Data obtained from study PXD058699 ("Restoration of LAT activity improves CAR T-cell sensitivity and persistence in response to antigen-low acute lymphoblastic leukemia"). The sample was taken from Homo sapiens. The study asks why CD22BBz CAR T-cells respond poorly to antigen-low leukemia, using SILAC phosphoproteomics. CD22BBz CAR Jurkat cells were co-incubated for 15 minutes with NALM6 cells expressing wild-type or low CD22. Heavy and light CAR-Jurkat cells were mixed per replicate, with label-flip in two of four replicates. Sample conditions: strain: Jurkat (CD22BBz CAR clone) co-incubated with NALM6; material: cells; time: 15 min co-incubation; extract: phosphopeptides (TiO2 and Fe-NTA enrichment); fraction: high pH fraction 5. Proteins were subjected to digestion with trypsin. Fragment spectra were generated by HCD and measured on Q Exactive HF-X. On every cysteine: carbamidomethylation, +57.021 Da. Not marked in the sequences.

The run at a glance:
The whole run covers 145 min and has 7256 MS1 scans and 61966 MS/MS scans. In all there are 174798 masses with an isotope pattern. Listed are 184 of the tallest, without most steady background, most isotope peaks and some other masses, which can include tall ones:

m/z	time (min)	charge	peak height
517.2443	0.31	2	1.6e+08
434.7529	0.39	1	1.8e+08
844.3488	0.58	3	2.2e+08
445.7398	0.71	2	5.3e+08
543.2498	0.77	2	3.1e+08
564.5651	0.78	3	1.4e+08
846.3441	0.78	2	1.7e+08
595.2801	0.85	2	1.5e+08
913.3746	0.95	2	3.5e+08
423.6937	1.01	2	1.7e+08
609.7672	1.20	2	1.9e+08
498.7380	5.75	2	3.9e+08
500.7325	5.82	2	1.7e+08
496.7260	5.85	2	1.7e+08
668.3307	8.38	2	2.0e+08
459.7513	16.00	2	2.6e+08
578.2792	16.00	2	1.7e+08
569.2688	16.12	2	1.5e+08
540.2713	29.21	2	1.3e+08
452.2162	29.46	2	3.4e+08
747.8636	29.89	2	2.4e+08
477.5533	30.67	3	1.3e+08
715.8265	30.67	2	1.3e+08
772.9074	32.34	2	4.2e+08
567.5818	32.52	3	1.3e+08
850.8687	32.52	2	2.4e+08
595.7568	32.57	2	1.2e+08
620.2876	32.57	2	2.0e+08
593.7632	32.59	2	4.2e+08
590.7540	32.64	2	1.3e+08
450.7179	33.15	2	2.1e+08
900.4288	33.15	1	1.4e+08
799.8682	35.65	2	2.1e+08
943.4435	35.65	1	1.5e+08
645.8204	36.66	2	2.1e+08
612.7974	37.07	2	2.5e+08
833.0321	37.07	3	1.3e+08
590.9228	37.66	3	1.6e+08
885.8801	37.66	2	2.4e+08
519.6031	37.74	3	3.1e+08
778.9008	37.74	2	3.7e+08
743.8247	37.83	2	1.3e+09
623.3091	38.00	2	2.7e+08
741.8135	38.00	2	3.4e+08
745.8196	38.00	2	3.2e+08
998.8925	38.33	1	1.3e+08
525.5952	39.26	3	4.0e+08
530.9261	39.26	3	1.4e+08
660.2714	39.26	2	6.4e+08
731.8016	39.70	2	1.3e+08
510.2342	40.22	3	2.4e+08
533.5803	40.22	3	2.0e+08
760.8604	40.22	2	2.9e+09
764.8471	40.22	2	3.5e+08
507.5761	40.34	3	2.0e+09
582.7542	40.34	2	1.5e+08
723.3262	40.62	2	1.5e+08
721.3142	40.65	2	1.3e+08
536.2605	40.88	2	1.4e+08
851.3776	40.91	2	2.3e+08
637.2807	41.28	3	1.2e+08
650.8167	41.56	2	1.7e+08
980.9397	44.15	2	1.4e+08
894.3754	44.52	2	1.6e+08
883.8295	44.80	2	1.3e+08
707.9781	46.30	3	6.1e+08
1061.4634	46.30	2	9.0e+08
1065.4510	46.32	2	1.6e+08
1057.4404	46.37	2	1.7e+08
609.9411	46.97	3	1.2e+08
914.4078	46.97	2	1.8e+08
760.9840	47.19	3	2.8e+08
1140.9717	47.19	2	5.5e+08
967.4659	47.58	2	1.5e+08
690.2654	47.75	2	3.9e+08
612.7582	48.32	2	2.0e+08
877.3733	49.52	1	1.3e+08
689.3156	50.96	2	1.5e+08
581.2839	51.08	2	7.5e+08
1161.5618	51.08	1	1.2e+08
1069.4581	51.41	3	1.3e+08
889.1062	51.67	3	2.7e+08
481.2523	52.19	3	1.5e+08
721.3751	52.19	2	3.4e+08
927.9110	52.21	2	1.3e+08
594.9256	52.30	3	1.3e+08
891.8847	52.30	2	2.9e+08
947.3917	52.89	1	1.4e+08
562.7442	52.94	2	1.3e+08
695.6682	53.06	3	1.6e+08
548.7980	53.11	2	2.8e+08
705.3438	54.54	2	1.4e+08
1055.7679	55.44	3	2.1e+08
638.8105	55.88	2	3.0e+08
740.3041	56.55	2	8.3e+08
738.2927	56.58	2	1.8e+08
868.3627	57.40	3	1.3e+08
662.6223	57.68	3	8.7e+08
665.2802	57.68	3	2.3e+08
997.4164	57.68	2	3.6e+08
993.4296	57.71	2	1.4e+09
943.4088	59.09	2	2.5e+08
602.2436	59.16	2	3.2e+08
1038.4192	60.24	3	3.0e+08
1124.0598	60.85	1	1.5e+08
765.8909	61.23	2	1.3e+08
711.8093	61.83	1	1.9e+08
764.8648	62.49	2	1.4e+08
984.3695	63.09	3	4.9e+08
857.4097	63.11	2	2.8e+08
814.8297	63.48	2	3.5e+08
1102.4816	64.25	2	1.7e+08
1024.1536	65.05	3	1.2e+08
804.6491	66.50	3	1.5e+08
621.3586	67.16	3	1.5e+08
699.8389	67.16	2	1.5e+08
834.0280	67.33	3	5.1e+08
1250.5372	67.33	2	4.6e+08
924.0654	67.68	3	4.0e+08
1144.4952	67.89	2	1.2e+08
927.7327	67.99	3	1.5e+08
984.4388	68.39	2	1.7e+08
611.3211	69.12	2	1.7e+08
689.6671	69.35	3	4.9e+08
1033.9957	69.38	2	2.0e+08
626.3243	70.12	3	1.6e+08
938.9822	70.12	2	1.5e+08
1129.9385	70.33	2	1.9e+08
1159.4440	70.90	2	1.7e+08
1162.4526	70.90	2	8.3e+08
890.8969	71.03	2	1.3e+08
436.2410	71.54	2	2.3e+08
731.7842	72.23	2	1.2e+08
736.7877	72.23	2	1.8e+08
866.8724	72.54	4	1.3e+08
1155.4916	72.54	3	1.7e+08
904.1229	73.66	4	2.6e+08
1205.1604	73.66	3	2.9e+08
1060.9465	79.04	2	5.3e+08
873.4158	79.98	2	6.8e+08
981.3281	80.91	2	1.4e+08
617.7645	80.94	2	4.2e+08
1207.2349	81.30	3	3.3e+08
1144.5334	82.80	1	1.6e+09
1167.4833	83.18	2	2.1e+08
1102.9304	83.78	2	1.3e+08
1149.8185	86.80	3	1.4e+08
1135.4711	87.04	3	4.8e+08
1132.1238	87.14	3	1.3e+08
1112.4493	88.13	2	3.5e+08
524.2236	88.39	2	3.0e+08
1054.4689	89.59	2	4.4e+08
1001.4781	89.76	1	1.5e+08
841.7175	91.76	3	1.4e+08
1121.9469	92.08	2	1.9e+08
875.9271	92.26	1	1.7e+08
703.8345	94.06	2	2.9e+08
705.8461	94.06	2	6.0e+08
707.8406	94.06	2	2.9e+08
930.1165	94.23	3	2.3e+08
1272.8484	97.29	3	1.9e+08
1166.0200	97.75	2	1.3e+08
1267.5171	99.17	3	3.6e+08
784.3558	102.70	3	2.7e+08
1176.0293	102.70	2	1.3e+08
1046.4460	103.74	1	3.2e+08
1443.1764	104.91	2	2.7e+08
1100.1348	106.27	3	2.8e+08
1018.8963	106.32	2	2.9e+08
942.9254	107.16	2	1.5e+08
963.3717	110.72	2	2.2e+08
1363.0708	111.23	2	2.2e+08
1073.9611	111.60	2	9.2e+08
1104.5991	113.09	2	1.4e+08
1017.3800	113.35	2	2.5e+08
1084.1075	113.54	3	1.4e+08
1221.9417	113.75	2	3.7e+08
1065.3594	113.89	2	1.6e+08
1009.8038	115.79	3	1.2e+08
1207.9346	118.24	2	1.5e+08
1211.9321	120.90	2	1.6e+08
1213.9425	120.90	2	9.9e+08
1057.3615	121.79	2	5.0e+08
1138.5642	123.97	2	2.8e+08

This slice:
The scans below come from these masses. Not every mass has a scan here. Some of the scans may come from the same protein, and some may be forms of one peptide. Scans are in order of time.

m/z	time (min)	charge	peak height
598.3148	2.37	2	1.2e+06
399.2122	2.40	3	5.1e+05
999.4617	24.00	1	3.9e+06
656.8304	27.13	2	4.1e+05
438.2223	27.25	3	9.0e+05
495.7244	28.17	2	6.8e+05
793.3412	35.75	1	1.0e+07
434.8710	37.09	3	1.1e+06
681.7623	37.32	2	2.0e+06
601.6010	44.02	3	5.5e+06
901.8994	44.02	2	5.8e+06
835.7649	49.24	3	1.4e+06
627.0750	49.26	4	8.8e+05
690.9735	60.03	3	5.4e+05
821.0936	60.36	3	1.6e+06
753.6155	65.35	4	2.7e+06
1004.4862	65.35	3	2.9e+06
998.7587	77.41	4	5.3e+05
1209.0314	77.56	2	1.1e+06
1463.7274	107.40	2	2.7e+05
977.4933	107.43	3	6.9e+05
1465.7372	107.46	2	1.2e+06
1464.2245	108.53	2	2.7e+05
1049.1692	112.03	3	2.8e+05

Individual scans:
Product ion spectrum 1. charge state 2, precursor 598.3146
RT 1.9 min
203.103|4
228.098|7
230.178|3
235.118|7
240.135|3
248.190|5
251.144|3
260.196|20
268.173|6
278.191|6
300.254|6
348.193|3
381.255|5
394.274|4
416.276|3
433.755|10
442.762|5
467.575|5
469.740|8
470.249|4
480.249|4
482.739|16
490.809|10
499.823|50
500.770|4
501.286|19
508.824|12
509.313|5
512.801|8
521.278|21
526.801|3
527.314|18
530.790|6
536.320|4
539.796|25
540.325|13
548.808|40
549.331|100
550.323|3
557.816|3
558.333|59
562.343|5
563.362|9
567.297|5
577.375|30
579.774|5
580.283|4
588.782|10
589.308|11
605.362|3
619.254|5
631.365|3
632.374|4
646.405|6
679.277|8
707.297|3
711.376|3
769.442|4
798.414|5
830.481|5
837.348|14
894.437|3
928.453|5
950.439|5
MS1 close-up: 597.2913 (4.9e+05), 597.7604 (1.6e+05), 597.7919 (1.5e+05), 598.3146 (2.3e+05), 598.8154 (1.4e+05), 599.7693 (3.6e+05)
Possible sequences:
1) TTSR[Label:13C(6)]S[Phospho]PVLSR[Label:13C(6)] (prob. 35%)
2) other (prob. 65%)
Assigned peaks:
ion	m/z
precursor-H3PO4²⁺	549.33
y5	577.38
b5-H3PO4	521.28
precursor-H2O²⁺	589.31
y2	268.17
y6-H3PO4	646.41
b5	619.25
b8	928.45
y3	381.26
b8-H3PO4	830.48
b2	203.10
y2-NH3	251.14

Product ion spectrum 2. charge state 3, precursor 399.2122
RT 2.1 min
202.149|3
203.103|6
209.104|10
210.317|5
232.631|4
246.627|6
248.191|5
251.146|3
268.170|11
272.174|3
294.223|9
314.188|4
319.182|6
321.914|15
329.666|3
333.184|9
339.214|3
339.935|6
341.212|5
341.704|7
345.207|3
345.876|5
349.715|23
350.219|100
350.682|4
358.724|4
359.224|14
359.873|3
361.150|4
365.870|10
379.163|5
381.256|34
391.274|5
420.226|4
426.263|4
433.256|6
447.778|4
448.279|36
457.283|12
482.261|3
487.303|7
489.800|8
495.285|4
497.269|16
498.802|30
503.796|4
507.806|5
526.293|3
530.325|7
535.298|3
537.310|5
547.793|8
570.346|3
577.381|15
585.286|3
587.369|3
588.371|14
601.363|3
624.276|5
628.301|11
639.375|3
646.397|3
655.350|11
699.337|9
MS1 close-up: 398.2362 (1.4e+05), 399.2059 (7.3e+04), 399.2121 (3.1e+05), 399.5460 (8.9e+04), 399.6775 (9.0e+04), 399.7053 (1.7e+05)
Possible sequences:
1) TTSR[Label:13C(6)]S[Phospho]PVLSR[Label:13C(6)] (prob. 90%)
2) TTS[Phospho]R[Label:13C(6)]SPVLSR[Label:13C(6)] (prob. 10%)
Assigned peaks (first sequence):
ion	m/z
y8-H3PO4²⁺	448.28
y3	381.26
y9-H3PO4²⁺	498.80
y8²⁺	497.27
y5	577.38
y2	268.17
y9²⁺	547.79
b2	203.10
y2-NH3	251.15
y6-H3PO4	646.40

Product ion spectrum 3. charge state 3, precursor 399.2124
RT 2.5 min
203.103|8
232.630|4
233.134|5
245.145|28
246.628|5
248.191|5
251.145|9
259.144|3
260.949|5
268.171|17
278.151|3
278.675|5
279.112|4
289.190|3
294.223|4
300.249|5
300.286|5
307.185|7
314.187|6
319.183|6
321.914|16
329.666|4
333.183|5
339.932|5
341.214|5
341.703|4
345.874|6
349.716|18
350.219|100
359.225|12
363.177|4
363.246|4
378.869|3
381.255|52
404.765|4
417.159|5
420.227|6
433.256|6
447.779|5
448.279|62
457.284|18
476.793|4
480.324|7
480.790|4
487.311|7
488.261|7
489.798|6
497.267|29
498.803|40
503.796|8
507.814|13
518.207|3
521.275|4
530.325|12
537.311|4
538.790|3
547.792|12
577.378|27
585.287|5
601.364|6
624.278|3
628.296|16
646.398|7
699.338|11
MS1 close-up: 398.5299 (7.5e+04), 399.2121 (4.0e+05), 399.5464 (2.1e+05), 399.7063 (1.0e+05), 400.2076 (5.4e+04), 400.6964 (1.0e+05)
The same precursor as scan 2 and at about the same time. Shared peaks include scan 2's b2, y2, y3, y5, y8²⁺ and y9²⁺.
Possible sequences:
1) TTSR[Label:13C(6)]S[Phospho]PVLSR[Label:13C(6)] (prob. 98%)
Assigned peaks:
ion	m/z
y8-H3PO4²⁺	448.28
y3	381.26
y9-H3PO4²⁺	498.80
y8²⁺	497.27
y5	577.38
y2	268.17
y9²⁺	547.79
y2-NH3	251.15
b2	203.10
y8-H2O²⁺	488.26
y4	480.32
y6-H3PO4	646.40
internal-SR[Label:13C(6)]S[Phospho]	417.16
b5-H3PO4	521.28
y7-H3PO4²⁺	404.77
y3-H2O	363.25
y5²⁺	289.19
internal-TSR[Label:13C(6)]S[Phospho]	518.21
y9-H2O²⁺	538.79

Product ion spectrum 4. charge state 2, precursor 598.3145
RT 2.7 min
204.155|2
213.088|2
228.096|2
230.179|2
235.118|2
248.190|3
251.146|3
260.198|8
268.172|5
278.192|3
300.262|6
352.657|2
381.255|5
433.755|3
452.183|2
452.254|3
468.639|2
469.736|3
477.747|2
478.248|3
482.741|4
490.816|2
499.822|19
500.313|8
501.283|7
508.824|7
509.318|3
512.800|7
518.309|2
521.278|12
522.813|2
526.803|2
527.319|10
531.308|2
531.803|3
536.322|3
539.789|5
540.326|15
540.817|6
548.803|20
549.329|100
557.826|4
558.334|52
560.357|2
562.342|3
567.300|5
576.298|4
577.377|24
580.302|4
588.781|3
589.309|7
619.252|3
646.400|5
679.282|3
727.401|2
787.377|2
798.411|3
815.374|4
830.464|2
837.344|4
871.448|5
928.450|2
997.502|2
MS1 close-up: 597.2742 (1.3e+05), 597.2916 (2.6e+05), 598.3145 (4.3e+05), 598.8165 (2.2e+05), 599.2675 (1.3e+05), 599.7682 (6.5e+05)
Possible sequences:
1) TTSR[Label:13C(6)]S[Phospho]PVLSR[Label:13C(6)] (prob. 35%)
2) other (prob. 65%)
Assigned peaks:
ion	m/z
precursor-H3PO4²⁺	549.33
y5	577.38
b5-H3PO4	521.28
precursor-H2O²⁺	589.31
y3	381.26
y2	268.17
y6-H3PO4	646.40
b7	815.37
y2-NH3	251.15
b5	619.25
b4	452.25
b8	928.45
y5-NH3	560.36
a7	787.38

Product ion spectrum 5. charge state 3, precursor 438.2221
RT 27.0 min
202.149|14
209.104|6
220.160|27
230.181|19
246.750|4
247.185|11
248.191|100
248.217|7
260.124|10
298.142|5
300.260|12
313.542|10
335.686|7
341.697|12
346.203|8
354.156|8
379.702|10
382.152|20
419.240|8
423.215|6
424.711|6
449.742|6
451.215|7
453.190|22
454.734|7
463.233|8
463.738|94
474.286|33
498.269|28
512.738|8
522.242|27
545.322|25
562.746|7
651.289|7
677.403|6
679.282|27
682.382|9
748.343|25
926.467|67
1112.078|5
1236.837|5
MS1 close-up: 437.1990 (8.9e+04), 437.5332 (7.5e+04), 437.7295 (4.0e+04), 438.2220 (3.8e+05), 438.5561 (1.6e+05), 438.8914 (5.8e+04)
Possible sequences:
1) SK[Label:2H(4)]PS[Phospho]FHAPEPK[Label:2H(4)] (prob. 98%)
Assigned peaks:
ion	m/z
y2	248.19
y4	474.29
y9-H3PO4²⁺	498.27
b2	220.16
y5	545.32
y2-H2O	230.18
b2-H2O	202.15
y6²⁺	341.70
y6	682.38
b6-H3PO4²⁺	335.69
y8-H3PO4²⁺	449.74
internal-APE	298.14

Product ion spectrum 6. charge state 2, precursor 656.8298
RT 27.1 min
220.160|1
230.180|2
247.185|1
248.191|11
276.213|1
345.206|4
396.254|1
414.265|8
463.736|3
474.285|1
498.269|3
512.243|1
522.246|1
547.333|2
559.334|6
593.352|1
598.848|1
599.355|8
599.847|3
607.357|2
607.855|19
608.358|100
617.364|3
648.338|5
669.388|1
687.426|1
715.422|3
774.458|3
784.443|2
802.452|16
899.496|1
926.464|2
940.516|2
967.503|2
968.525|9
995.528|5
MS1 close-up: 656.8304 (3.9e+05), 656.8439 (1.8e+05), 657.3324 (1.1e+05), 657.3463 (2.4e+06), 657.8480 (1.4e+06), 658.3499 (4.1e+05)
The same neutral mass as scan 5, at another charge and at about the same time. Shared peaks include scan 5's b2, y2 and y4.
Possible sequences:
1) SK[Label:2H(4)]PS[Phospho]FHAPEPK[Label:2H(4)] (prob. 60%)
2) other (prob. 40%)
Assigned peaks:
ion	m/z
y2	248.19
y9-H3PO4	995.53
y9-H3PO4²⁺	498.27
y2-H2O	230.18
b9-H3PO4	967.50
y4	474.29
b2	220.16

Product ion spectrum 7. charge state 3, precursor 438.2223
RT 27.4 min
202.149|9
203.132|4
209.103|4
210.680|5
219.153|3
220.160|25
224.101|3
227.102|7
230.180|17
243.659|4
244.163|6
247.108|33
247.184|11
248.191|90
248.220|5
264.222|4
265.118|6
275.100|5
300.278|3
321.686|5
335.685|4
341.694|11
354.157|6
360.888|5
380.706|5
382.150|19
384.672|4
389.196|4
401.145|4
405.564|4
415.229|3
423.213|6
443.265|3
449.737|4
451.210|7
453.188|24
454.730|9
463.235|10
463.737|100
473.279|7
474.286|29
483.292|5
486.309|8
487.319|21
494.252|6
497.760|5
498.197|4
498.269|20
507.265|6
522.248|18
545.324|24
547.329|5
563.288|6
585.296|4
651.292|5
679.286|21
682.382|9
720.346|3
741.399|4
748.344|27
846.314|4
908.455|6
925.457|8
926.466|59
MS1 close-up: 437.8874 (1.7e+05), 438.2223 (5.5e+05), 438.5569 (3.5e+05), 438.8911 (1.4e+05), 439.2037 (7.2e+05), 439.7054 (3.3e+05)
Same precursor as scan 5 and at about the same time. The peaks in common include scan 5's b2, y2, y4, y5, y6 and y6²⁺.
Possible sequences:
1) SK[Label:2H(4)]PS[Phospho]FHAPEPK[Label:2H(4)] (prob. 98%)
Assigned peaks:
ion	m/z
y2	248.19
y4	474.29
b2	220.16
y5	545.32
y9-H3PO4²⁺	498.27
y2-H2O	230.18
y6²⁺	341.69
y6	682.38
b2-H2O	202.15
y8-H3PO4²⁺	449.74
b2-NH3	203.13
precursor-H3PO4³⁺	405.56
b7-H3PO4	741.40
b6-H3PO4²⁺	335.69
b6²⁺	384.67
y7²⁺	415.23

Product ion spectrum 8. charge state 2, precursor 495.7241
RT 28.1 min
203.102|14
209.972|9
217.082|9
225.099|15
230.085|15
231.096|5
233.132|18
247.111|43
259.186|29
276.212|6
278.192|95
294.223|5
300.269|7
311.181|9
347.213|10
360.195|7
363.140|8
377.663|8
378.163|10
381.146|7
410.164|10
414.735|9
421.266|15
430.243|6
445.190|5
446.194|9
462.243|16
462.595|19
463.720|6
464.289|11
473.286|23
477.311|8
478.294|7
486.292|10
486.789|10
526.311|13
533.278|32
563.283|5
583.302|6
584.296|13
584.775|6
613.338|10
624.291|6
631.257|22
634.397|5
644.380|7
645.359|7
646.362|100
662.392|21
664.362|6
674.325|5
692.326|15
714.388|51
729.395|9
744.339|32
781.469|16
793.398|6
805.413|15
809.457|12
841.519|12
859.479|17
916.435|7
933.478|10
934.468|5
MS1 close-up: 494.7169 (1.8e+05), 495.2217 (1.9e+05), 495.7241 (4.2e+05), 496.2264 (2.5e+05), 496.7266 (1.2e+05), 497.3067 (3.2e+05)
Possible sequences:
1) VM[Oxidation]LADS[Phospho]PR[Label:13C(6)] (prob. 99%)
Assigned peaks:
ion	m/z
y6-H3PO4	646.36
y2	278.19
b2	247.11
y5-H3PO4	533.28
y6	744.34
y5	631.26
y4-H3PO4	462.24
y3-H3PO4	347.21
y7²⁺	446.19
b3	360.20
y7-H3PO4	793.40
y3	445.19

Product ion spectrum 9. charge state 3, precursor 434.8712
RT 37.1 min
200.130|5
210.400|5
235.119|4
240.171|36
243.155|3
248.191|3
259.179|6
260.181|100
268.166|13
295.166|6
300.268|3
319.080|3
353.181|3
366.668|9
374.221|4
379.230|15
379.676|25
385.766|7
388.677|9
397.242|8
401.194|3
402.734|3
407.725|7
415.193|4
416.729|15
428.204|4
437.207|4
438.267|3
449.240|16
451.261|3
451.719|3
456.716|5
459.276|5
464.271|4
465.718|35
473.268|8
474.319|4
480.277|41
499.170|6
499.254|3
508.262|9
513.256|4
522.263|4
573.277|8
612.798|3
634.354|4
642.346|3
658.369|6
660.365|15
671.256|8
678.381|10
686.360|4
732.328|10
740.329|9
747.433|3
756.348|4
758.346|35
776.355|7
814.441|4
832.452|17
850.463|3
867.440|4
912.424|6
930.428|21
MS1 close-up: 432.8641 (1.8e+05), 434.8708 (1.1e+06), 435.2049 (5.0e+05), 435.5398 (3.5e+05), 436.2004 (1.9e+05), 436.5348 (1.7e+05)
Possible sequences: unidentified

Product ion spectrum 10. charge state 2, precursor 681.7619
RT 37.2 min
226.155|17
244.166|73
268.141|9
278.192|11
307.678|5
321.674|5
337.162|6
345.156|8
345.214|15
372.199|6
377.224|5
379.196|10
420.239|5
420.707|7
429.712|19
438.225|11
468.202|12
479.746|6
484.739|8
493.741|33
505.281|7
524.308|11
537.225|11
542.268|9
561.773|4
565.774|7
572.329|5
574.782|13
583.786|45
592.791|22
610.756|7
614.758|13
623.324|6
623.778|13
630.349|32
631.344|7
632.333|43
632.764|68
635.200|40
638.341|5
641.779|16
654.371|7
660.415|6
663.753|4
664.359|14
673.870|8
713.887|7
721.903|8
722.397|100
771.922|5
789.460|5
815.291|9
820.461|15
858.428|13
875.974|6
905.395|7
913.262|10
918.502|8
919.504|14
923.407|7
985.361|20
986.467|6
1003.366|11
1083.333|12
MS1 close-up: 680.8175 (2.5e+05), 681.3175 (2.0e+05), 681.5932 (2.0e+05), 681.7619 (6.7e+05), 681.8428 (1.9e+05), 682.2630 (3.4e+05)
Possible sequences:
1) [Gln->pyro-Glu]-QRS[Phospho]MS[Phospho]PTSTPK (prob. 99%)
Assigned peaks:
ion	m/z
y2	244.17
precursor-H3PO4²⁺	632.76
b5-H3PO4	635.20
y6	630.35
y2-H2O	226.16
y3	345.21
b4-H3PO4	468.20
b7-H2O	913.26
b2	268.14
b3-H3PO4	337.16

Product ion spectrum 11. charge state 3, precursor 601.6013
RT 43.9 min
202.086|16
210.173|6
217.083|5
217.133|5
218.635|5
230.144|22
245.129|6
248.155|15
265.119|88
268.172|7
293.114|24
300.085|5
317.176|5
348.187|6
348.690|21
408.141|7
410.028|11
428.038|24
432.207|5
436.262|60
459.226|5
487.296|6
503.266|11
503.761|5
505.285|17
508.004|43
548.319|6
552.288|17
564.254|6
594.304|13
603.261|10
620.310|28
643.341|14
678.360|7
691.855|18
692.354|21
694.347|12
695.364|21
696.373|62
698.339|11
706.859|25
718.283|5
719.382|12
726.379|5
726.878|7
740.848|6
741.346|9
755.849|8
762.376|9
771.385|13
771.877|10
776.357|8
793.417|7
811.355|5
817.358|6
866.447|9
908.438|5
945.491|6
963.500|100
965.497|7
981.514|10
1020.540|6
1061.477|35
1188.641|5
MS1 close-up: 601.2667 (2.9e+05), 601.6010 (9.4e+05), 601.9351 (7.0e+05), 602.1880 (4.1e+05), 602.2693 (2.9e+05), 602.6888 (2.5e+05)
Possible sequences:
1) YEDSDK[Label:2H(4)]PFVDS[Phospho]PASR[Label:13C(6)] (prob. 99%)
Assigned peaks:
ion	m/z
y9-H3PO4	963.50
a2	265.12
y4	436.26
y9	1061.48
y6-H3PO4	620.31
y13-H3PO4²⁺	706.86
b2	293.11
y5-H3PO4	505.29
internal-DK[Label:2H(4)]	248.16
y14-H3PO4²⁺	771.39
y7-H3PO4	719.38
y12²⁺	698.34
y5	603.26
y8-H3PO4	866.45
y13²⁺	755.85
y2	268.17
b3	408.14
y10-H3PO4²⁺	548.32
internal-PF	245.13
y7	817.36
y6	718.28
y4²⁺	218.64
internal-PF-CO	217.13
internal-PFVD	459.23

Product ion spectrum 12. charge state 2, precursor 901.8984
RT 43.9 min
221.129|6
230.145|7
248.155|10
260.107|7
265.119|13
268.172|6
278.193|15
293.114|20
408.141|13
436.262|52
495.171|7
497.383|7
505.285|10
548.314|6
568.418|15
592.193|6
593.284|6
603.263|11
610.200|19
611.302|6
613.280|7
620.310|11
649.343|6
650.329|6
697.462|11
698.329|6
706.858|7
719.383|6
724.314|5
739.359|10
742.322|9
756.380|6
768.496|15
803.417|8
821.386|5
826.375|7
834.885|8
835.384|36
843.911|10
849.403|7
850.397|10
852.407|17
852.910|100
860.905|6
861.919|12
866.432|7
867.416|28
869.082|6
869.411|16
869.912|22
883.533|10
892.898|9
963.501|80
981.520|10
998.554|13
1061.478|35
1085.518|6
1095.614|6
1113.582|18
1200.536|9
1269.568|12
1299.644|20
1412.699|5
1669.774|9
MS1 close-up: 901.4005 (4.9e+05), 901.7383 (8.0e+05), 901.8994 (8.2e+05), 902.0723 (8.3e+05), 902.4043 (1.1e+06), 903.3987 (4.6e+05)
Same neutral mass as scan 11, at another charge and at about the same time. Shared peaks include scan 11's b2, b3, y2, y4, y5, y9 and y12²⁺.
Possible sequences:
1) YEDSDK[Label:2H(4)]PFVDS[Phospho]PASR[Label:13C(6)] (prob. 99%)
Assigned peaks:
ion	m/z
precursor-H3PO4²⁺	852.91
y9-H3PO4	963.50
y4	436.26
y9	1061.48
b2	293.11
b5	610.20
b3	408.14
a2	265.12
b11-H3PO4	1269.57
y5	603.26
y6-H3PO4	620.31
y5-H3PO4	505.29
internal-DK[Label:2H(4)]	248.16
b6	742.32
precursor-H2O²⁺	892.90
b10	1200.54
b4	495.17
y13-H3PO4²⁺	706.86
y12²⁺	698.33
y10-H3PO4²⁺	548.31
b9	1085.52
y10-H3PO4	1095.61
y7-H3PO4	719.38
b5-H2O	592.19
y2	268.17
y12-H3PO4²⁺	649.34
b6-H2O	724.31
y13-H3PO4	1412.70

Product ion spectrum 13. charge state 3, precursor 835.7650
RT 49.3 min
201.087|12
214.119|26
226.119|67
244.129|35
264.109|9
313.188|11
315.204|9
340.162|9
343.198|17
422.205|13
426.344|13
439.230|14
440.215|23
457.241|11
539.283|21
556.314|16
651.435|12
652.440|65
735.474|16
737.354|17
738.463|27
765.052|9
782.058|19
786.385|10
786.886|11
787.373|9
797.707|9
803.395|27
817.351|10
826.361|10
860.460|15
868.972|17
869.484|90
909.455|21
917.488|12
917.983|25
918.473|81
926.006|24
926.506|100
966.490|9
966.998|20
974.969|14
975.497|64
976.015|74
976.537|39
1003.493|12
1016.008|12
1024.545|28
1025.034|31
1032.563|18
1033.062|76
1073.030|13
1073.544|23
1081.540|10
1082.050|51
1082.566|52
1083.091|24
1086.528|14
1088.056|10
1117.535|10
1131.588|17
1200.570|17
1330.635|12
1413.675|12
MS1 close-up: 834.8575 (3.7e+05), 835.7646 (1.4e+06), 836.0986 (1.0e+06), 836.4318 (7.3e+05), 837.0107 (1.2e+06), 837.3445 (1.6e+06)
Possible sequences:
1) GSVVNVNPTNTR[Label:13C(6)]PQSDT[Phospho]PEIR[Label:13C(6)]K[Label:2H(4)] (prob. 85%)
2) other (prob. 15%)
Assigned peaks:
ion	m/z
y16-H3PO4²⁺	926.51
y15-H3PO4²⁺	869.48
y15²⁺	918.47
y18-H3PO4²⁺	1033.06
b3-H2O	226.12
y5	652.44
y16²⁺	975.50
y18²⁺	1082.05
b3	244.13
y17²⁺	1025.03
internal-VN	214.12
y18-NH3²⁺	1073.54
b5-NH3	440.22
b6-NH3	539.28
y16-H2O²⁺ isotope	967.00
b4	343.20
y19²⁺	1131.59
y6-H3PO4	735.47
b6	556.31
b5-H2O	439.23
y3	426.34
internal-VVN	313.19
b5	457.24
y16-H2O²⁺	966.49
a4	315.20

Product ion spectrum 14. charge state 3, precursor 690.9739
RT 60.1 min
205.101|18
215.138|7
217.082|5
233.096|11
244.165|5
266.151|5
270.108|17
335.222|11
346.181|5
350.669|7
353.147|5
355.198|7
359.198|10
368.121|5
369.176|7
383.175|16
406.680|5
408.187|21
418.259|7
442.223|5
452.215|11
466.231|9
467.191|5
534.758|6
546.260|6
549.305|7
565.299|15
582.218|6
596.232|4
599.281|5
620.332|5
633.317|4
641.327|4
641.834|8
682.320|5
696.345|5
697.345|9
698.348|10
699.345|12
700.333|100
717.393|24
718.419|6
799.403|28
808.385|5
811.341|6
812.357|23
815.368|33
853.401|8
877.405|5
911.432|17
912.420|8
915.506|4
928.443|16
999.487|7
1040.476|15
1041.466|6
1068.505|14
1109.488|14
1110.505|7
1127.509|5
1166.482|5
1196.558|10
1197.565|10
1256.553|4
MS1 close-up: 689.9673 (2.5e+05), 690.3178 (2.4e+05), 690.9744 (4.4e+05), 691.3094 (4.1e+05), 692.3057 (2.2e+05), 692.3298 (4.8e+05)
Possible sequences:
1) TMIVHDDVESEPAMT[Phospho]PSK[Label:2H(4)] (prob. 95%)
2) TMIVHDDVESEPAMTPS[Phospho]K[Label:2H(4)] (prob. 5%)
Assigned peaks (first sequence):
ion	m/z
y7	815.37
y7-H3PO4	717.39
b7	812.36
y7²⁺	408.19
a2	205.10
b8	911.43
b9	1040.48
b10-H2O	1109.49
y3	335.22
b2	233.10
y7-H3PO4²⁺	359.20
b6	697.35
y5-H3PO4	549.31
y4-H3PO4	418.26
b10	1127.51
internal-VHDD	467.19
b7²⁺	406.68
b3	346.18
y6-H3PO4	620.33
internal-HDD	368.12
b11	1256.55

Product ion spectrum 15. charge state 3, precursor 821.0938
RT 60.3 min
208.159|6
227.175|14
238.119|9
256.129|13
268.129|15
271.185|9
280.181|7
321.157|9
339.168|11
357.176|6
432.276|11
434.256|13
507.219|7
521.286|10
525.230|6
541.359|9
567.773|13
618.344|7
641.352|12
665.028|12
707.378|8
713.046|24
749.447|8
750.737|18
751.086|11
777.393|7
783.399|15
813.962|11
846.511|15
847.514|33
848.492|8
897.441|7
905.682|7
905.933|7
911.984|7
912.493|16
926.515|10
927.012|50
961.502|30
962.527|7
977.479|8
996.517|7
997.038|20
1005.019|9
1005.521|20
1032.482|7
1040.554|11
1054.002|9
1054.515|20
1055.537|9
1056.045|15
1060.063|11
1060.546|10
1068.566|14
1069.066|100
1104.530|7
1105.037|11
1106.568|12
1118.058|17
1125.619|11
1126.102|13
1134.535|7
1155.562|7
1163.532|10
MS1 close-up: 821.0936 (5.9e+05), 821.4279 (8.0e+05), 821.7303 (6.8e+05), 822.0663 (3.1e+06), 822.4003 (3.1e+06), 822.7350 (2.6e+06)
Possible sequences:
1) ILGSAS[Phospho]PEEEQEK[Label:2H(4)]PILDR[Label:13C(6)]PTR[Label:13C(6)] (prob. 90%)
Assigned peaks:
ion	m/z
y19-H3PO4²⁺	1069.07
y15²⁺	927.01
y17-H3PO4²⁺	997.04
y19²⁺	1118.06
y20³⁺	783.40
b2	227.18
y18-H3PO4²⁺	1040.55
y20-H3PO4²⁺	1125.62
y13²⁺	813.96
y4	541.36
y4²⁺	271.19
y12²⁺	749.45
b17-H3PO4²⁺	911.98

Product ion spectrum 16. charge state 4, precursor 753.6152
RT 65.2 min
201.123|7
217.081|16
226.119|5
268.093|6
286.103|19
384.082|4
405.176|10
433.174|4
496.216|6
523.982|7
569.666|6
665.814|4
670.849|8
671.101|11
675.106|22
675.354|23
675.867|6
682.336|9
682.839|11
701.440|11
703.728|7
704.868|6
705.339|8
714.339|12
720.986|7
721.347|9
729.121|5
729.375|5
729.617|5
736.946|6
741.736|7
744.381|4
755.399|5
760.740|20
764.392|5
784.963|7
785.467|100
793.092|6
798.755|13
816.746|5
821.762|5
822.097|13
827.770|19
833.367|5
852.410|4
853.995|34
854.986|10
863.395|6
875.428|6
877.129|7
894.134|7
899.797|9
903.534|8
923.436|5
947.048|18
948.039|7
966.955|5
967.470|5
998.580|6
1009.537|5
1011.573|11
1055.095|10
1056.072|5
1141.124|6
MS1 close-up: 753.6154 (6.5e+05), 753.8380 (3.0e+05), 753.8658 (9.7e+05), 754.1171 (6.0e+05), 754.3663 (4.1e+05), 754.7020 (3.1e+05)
Possible sequences:
1) SES[Phospho]FSNGNSESVHPALQR[Label:13C(6)]PAEPQVPVR[Label:13C(6)] (prob. 85%)
2) SESFS[Phospho]NGNSESVHPALQR[Label:13C(6)]PAEPQVPVR[Label:13C(6)] (prob. 5%)
3) S[Phospho]ESFSNGNSESVHPALQR[Label:13C(6)]PAEPQVPVR[Label:13C(6)] (prob. 5%)
Assigned peaks (first sequence):
ion	m/z
y14²⁺	785.47
y15²⁺	854.00
y21³⁺	760.74
b3-H3PO4	286.10
y23³⁺	827.77
y17²⁺	947.05
b2	217.08
y22³⁺	798.76
y6	701.44
y18²⁺	1011.57
y19²⁺	1055.10
y16²⁺	903.53
y19³⁺	703.73
y14³⁺	523.98
y20³⁺	741.74
y15³⁺	569.67
y13²⁺	736.95
y9	998.58
internal-PQ	226.12
precursor-H3PO4⁴⁺	729.12
precursor-H3PO4⁴⁺ isotope	729.38
b3	384.08
b4-H3PO4	433.17

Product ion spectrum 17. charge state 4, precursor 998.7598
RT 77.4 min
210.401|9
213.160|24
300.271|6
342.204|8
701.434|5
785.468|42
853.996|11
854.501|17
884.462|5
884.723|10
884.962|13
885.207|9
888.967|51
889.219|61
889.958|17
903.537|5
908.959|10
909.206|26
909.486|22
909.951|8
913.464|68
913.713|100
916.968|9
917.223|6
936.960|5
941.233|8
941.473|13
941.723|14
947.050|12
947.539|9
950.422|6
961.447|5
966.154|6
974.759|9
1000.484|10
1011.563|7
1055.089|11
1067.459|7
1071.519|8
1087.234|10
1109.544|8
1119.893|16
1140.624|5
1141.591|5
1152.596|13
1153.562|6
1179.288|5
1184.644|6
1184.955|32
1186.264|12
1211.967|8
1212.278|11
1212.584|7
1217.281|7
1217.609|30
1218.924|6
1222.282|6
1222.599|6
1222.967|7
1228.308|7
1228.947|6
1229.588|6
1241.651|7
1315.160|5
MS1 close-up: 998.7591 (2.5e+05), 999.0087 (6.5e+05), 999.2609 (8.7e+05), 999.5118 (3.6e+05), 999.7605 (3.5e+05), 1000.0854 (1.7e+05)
Possible sequences:
1) VLEPPVPS[Phospho]R[Label:13C(6)]SESFSNGNSESVHPALQR[Label:13C(6)]PAEPQVPVR[Label:13C(6)] (prob. 30%)
2) VLEPPVPSR[Label:13C(6)]S[Phospho]ESFSNGNSESVHPALQR[Label:13C(6)]PAEPQVPVR[Label:13C(6)] (prob. 25%)
3) VLEPPVPSR[Label:13C(6)]SES[Phospho]FSNGNSESVHPALQR[Label:13C(6)]PAEPQVPVR[Label:13C(6)] (prob. 20%)
4) VLEPPVPSR[Label:13C(6)]SESFS[Phospho]NGNSESVHPALQR[Label:13C(6)]PAEPQVPVR[Label:13C(6)] (prob. 15%)
Assigned peaks (first sequence):
ion	m/z
y33⁴⁺ isotope	913.71
y33⁴⁺	913.46
y14²⁺	785.47
y33³⁺	1217.61
b2	213.16
y15²⁺ isotope	854.50
y30³⁺	1119.89
y17²⁺	947.05
y19²⁺	1055.09
y15²⁺	854.00
b3	342.20
y18²⁺	1011.56
y16²⁺	903.54
y6	701.43
b18-H3PO4²⁺	936.96
y21²⁺	1140.62

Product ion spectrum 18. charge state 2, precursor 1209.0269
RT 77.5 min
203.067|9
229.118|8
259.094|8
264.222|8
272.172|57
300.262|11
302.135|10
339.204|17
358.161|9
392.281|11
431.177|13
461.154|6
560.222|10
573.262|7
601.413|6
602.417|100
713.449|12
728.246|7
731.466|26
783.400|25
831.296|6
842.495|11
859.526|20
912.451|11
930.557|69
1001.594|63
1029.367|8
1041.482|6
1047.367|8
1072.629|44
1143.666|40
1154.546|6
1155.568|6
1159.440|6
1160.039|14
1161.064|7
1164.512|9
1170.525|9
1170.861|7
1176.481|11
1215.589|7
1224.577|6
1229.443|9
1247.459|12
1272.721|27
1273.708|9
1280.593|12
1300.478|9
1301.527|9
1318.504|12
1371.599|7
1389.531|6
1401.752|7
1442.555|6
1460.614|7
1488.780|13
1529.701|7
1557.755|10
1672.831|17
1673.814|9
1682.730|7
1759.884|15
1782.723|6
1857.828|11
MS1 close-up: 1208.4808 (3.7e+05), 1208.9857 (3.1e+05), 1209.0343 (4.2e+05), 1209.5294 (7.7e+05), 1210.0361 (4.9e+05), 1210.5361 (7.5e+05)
Possible sequences:
1) SDVEESDS[Phospho]SEEAAAAQEPLQLK[Label:2H(4)] (prob. 70%)
2) SDVEES[Phospho]DSSEEAAAAQEPLQLK[Label:2H(4)] (prob. 30%)
Assigned peaks (first sequence):
ion	m/z
y5	602.42
y8	930.56
y9	1001.59
y10	1072.63
y11	1143.67
y12	1272.72
y6	731.47
y7	859.53
y16-H3PO4	1672.83
internal-PLQ	339.20
y17-H3PO4	1759.88
precursor-H3PO4²⁺	1160.04
y14	1488.78
b4	431.18
y6-H2O	713.45
b12-H3PO4	1247.46
b13-H3PO4	1318.50
y3	392.28
y17	1857.83
y7-NH3	842.50
b5	560.22
b3	302.14
internal-VEE	358.16
b2	203.07
internal-EE	259.09
y2	264.22
internal-VE	229.12
b10-H3PO4	1047.37
y13	1401.75
b14-H3PO4	1389.53
internal-EESD	461.15
b8-H3PO4	831.30

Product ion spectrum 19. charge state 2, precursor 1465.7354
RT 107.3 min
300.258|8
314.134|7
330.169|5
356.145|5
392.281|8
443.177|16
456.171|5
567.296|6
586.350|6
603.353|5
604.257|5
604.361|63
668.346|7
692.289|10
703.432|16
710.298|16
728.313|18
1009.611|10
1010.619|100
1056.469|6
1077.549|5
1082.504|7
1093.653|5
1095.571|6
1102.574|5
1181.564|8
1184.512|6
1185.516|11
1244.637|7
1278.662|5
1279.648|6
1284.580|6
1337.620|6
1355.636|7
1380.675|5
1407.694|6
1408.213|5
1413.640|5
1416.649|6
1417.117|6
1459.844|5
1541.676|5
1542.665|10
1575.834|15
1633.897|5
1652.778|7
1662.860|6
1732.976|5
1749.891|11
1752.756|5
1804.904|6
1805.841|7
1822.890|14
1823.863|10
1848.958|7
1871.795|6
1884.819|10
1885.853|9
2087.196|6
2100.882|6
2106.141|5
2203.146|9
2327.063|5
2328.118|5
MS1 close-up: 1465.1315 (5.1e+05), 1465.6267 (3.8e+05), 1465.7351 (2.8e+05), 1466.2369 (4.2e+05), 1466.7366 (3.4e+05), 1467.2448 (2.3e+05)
Possible sequences:
1) SPEEPSTPGTVVSSPSIST[Phospho]PPIVPDIQK[Label:2H(4)] (prob. 85%)
2) SPEEPSTPGTVVSSPSIS[Phospho]TPPIVPDIQK[Label:2H(4)] (prob. 15%)
Assigned peaks (first sequence):
ion	m/z
y9	1010.62
y5	604.36
b7	728.31
b4	443.18
b7-H2O	710.30
y6	703.43
y14	1575.83
b19-H3PO4	1822.89
y16	1749.89
y21	2203.15
y3	392.28
b12	1181.56
y24²⁺	1244.64
b3	314.13
b11	1082.50
y17	1848.96
b14	1355.64
b17	1652.78
y15	1662.86
b14-H2O	1337.62
y5-H2O	586.35
y20	2106.14
y10-H3PO4	1093.65
internal-PEE	356.15
y11	1278.66
b23	2327.06

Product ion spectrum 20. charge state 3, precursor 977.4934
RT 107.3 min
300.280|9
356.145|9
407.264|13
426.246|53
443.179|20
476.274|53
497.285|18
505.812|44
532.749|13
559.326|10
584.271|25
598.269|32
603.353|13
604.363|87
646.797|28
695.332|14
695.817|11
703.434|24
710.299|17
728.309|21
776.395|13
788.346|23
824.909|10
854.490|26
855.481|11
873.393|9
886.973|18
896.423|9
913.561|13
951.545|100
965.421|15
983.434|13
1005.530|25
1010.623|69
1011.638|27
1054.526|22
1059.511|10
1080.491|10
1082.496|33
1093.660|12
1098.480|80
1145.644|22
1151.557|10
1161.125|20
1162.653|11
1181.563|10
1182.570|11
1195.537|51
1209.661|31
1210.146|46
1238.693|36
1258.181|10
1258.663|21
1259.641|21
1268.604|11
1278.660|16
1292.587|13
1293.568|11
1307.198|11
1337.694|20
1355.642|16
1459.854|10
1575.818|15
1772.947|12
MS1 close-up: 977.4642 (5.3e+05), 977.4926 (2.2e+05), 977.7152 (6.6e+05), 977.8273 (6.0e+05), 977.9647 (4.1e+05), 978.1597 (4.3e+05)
Possible sequences:
1) SPEEPSTPGTVVSSPSIST[Phospho]PPIVPDIQK[Label:2H(4)] (prob. 45%)
2) SPEEPSTPGTVVSSPSIS[Phospho]TPPIVPDIQK[Label:2H(4)] (prob. 40%)
3) other (prob. 15%)
Assigned peaks (first sequence):
ion	m/z
y5	604.36
y9	1010.62
y9²⁺	505.81
b11	1082.50
y6	703.43
b7	728.31
b4	443.18
b7-H2O	710.30
b14	1355.64
y11	1278.66
b10-H2O	965.42
y14	1575.82
b10	983.43
internal-PPIV	407.26
y8	913.56
y10-H3PO4	1093.66
b13	1268.60
b12 isotope	1182.57
b12	1181.56
internal-PEE	356.15

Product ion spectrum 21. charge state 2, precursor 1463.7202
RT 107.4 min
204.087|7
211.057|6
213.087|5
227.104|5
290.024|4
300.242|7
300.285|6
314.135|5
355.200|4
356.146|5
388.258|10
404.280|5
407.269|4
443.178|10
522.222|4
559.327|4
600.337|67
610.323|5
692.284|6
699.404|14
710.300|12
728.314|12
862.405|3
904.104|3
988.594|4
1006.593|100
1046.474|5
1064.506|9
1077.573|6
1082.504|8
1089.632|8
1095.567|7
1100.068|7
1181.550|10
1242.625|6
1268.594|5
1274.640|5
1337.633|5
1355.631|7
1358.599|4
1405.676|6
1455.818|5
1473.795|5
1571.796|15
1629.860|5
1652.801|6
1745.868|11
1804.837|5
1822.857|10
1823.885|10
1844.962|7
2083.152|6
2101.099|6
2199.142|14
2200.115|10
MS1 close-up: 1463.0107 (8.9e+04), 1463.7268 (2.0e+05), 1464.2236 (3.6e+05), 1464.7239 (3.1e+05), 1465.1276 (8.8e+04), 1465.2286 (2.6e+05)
Relative to scan 19, the neutral mass is about 4.03 Da lighter. Shared peaks include that scan's b3, b4, b7, b11, b12, b14 and b17. Moved by the same mass: scan 19's y3 to 388.26, y5 to 600.34, y6 to 699.40, y9 to 1006.59, y11 to 1274.64.
Possible sequences:
1) SPEEPSTPGTVVSSPSIST[Phospho]PPIVPDIQK (prob. 80%)
2) SPEEPSTPGTVVSSPSIS[Phospho]TPPIVPDIQK (prob. 5%)
Assigned peaks (first sequence):
ion	m/z
y9	1006.59
y5	600.34
y14	1571.80
y21	2199.14
y6	699.40
b7	728.31
b7-H2O	710.30
y16	1745.87
b19-H3PO4	1822.86
b12	1181.55
b4	443.18
y3	388.26
b11-H2O	1064.51
b11	1082.50
y10-H3PO4	1089.63
b14	1355.63
y17	1844.96
y21²⁺	1100.07
y24²⁺	1242.63
b17	1652.80
internal-PEE	356.15
b3	314.14
y11	1274.64
b13	1268.59
internal-PE	227.10
internal-PD	213.09
b14-H2O	1337.63
y9-H2O	988.59
internal-PGTV	355.20
b5-H2O	522.22

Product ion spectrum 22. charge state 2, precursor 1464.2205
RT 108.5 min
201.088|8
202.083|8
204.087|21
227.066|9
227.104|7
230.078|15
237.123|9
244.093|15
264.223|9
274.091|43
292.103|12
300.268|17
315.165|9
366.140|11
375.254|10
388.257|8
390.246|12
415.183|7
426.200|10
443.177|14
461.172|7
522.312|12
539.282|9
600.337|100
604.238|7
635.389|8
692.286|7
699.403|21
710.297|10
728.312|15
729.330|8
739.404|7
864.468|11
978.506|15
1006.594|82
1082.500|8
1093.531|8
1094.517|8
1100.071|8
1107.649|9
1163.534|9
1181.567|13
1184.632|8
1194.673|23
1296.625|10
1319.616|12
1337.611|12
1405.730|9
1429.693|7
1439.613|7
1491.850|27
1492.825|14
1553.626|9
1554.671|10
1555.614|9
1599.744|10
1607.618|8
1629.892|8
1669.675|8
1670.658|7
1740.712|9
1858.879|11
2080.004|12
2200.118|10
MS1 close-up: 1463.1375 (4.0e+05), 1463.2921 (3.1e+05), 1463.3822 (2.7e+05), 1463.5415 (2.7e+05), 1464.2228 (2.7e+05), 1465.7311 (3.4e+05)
Possible sequences:
1) SPEEPSTPGTVVSS[Phospho]PSISTPPIVPDIQK as its M+1 isotope (prob. 70%)
2) SPEEPSTPGTVVS[Phospho]SPSISTPPIVPDIQK as its M+1 isotope (prob. 15%)
Assigned peaks (first sequence):
ion	m/z
y5	600.34
y9	1006.59
y14	1491.85
y11	1194.67
y6	699.40
b7	728.31
b4	443.18
b12	1181.57
b14-H3PO4	1337.61
b7-H2O	710.30
y10	1107.65
y3	388.26
b11	1082.50
y21²⁺	1100.07
internal-PE	227.10
a4	415.18

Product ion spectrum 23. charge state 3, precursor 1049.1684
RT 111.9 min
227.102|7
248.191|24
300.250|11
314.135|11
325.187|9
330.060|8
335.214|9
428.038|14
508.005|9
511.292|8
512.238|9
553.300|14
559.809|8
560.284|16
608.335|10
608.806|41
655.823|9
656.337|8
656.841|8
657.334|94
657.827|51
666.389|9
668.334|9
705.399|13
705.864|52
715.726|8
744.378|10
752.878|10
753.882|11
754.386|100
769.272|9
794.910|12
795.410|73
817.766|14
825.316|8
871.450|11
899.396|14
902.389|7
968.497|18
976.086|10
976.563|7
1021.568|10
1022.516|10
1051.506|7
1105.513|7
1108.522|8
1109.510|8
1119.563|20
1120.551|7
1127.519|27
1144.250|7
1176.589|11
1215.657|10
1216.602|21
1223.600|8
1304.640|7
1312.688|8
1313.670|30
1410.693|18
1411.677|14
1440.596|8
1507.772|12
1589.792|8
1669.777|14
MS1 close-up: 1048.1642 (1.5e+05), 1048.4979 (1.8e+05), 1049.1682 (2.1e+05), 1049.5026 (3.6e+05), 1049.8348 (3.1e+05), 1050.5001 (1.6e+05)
Possible sequences:
1) VEPLNIDDCAPESPTPPPPPPPVGWGT[Phospho]PK[Label:2H(4)] (prob. 90%)
Assigned peaks:
ion	m/z
y14²⁺	754.39
y12²⁺	657.33
y13²⁺	705.86
y11²⁺	608.81
y12	1313.67
b10	1127.52
y2	248.19
y11	1216.60
y10	1119.56
y13	1410.69
y10²⁺	560.28
b5	553.30
y14-H3PO4²⁺	705.40
y14	1507.77
internal-PES	314.14
y10-H3PO4	1021.57
y9	1022.52
y12-H3PO4²⁺	608.34
b6	666.39
internal-PESPT	512.24
internal-PLN	325.19
y11-H3PO4²⁺	559.81
y10-H3PO4²⁺	511.29
b10-H2O	1109.51
internal-EP	227.10

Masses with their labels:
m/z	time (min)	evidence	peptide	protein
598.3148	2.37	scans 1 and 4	TTSR[Label:13C(6)]S[Phospho]PVLSR[Label:13C(6)] (only a guess)	MAP4K4, if the peptide is right
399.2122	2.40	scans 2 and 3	TTSR[Label:13C(6)]S[Phospho]PVLSR[Label:13C(6)]	MAP4K4
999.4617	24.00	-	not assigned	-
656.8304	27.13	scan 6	SK[Label:2H(4)]PS[Phospho]FHAPEPK[Label:2H(4)] (uncertain)	MAP4K4, if the peptide is right
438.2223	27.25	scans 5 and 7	SK[Label:2H(4)]PS[Phospho]FHAPEPK[Label:2H(4)]	MAP4K4
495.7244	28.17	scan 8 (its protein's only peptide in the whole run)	VM[Oxidation]LADS[Phospho]PR[Label:13C(6)]	RBM45 (rests on one peptide)
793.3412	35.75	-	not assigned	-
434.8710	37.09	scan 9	not assigned	-
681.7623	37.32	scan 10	[Gln->pyro-Glu]-QRS[Phospho]MS[Phospho]PTSTPK	PCF11
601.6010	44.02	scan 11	YEDSDK[Label:2H(4)]PFVDS[Phospho]PASR[Label:13C(6)]	PCF11
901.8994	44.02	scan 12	YEDSDK[Label:2H(4)]PFVDS[Phospho]PASR[Label:13C(6)]	PCF11
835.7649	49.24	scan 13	GSVVNVNPTNTR[Label:13C(6)]PQSDT[Phospho]PEIR[Label:13C(6)]K[Label:2H(4)]	MAP4K4
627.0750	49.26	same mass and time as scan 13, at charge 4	GSVVNVNPTNTR[Label:13C(6)]PQSDT[Phospho]PEIR[Label:13C(6)]K[Label:2H(4)]	MAP4K4
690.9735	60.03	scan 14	TMIVHDDVESEPAMT[Phospho]PSK[Label:2H(4)] (site uncertain)	MAP4K4
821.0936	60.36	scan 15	ILGSAS[Phospho]PEEEQEK[Label:2H(4)]PILDR[Label:13C(6)]PTR[Label:13C(6)]	SZRD1
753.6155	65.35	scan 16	SES[Phospho]FSNGNSESVHPALQR[Label:13C(6)]PAEPQVPVR[Label:13C(6)] (site uncertain)	MAP4K4
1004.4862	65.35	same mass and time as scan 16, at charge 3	SES[Phospho]FSNGNSESVHPALQR[Label:13C(6)]PAEPQVPVR[Label:13C(6)] (site uncertain)	MAP4K4
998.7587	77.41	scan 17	VLEPPVPS[Phospho]R[Label:13C(6)]SESFSNGNSESVHPALQR[Label:13C(6)]PAEPQVPVR[Label:13C(6)] (site uncertain)	MAP4K4
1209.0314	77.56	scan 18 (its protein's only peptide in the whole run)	SDVEESDS[Phospho]SEEAAAAQEPLQLK[Label:2H(4)] (site uncertain)	CERS4 (rests on one peptide)
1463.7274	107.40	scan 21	SPEEPSTPGTVVSSPSIST[Phospho]PPIVPDIQK (site uncertain)	PCF11
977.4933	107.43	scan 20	SPEEPSTPGTVVSSPSIST[Phospho]PPIVPDIQK[Label:2H(4)] (site uncertain)	PCF11
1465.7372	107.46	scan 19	SPEEPSTPGTVVSSPSIST[Phospho]PPIVPDIQK[Label:2H(4)] (site uncertain)	PCF11
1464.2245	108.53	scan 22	SPEEPSTPGTVVSS[Phospho]PSISTPPIVPDIQK as its M+1 isotope (site uncertain)	PCF11
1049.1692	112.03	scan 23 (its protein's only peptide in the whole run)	VEPLNIDDCAPESPTPPPPPPPVGWGT[Phospho]PK[Label:2H(4)]	ARL13B (rests on one peptide)

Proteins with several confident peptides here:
- Scans 2, 3, 5, 7, 13, 14, 16 and 17: 6 peptides of Mitogen-activated protein kinase kinase kinase kinase 4 (MAP4K4, O95819). These scans cover residues 547-557, 591-636, 814-831 and 899-920 of its 1239 residues. Scans 1, 4 and 6 may belong here too.
- Scans 10, 11, 12, 19, 20, 21 and 22: 3 peptides of Pre-mRNA cleavage complex 2 protein Pcf11 (PCF11, O94913). These scans cover residues 169-196, 507-517 and 718-732 of its 1555 residues.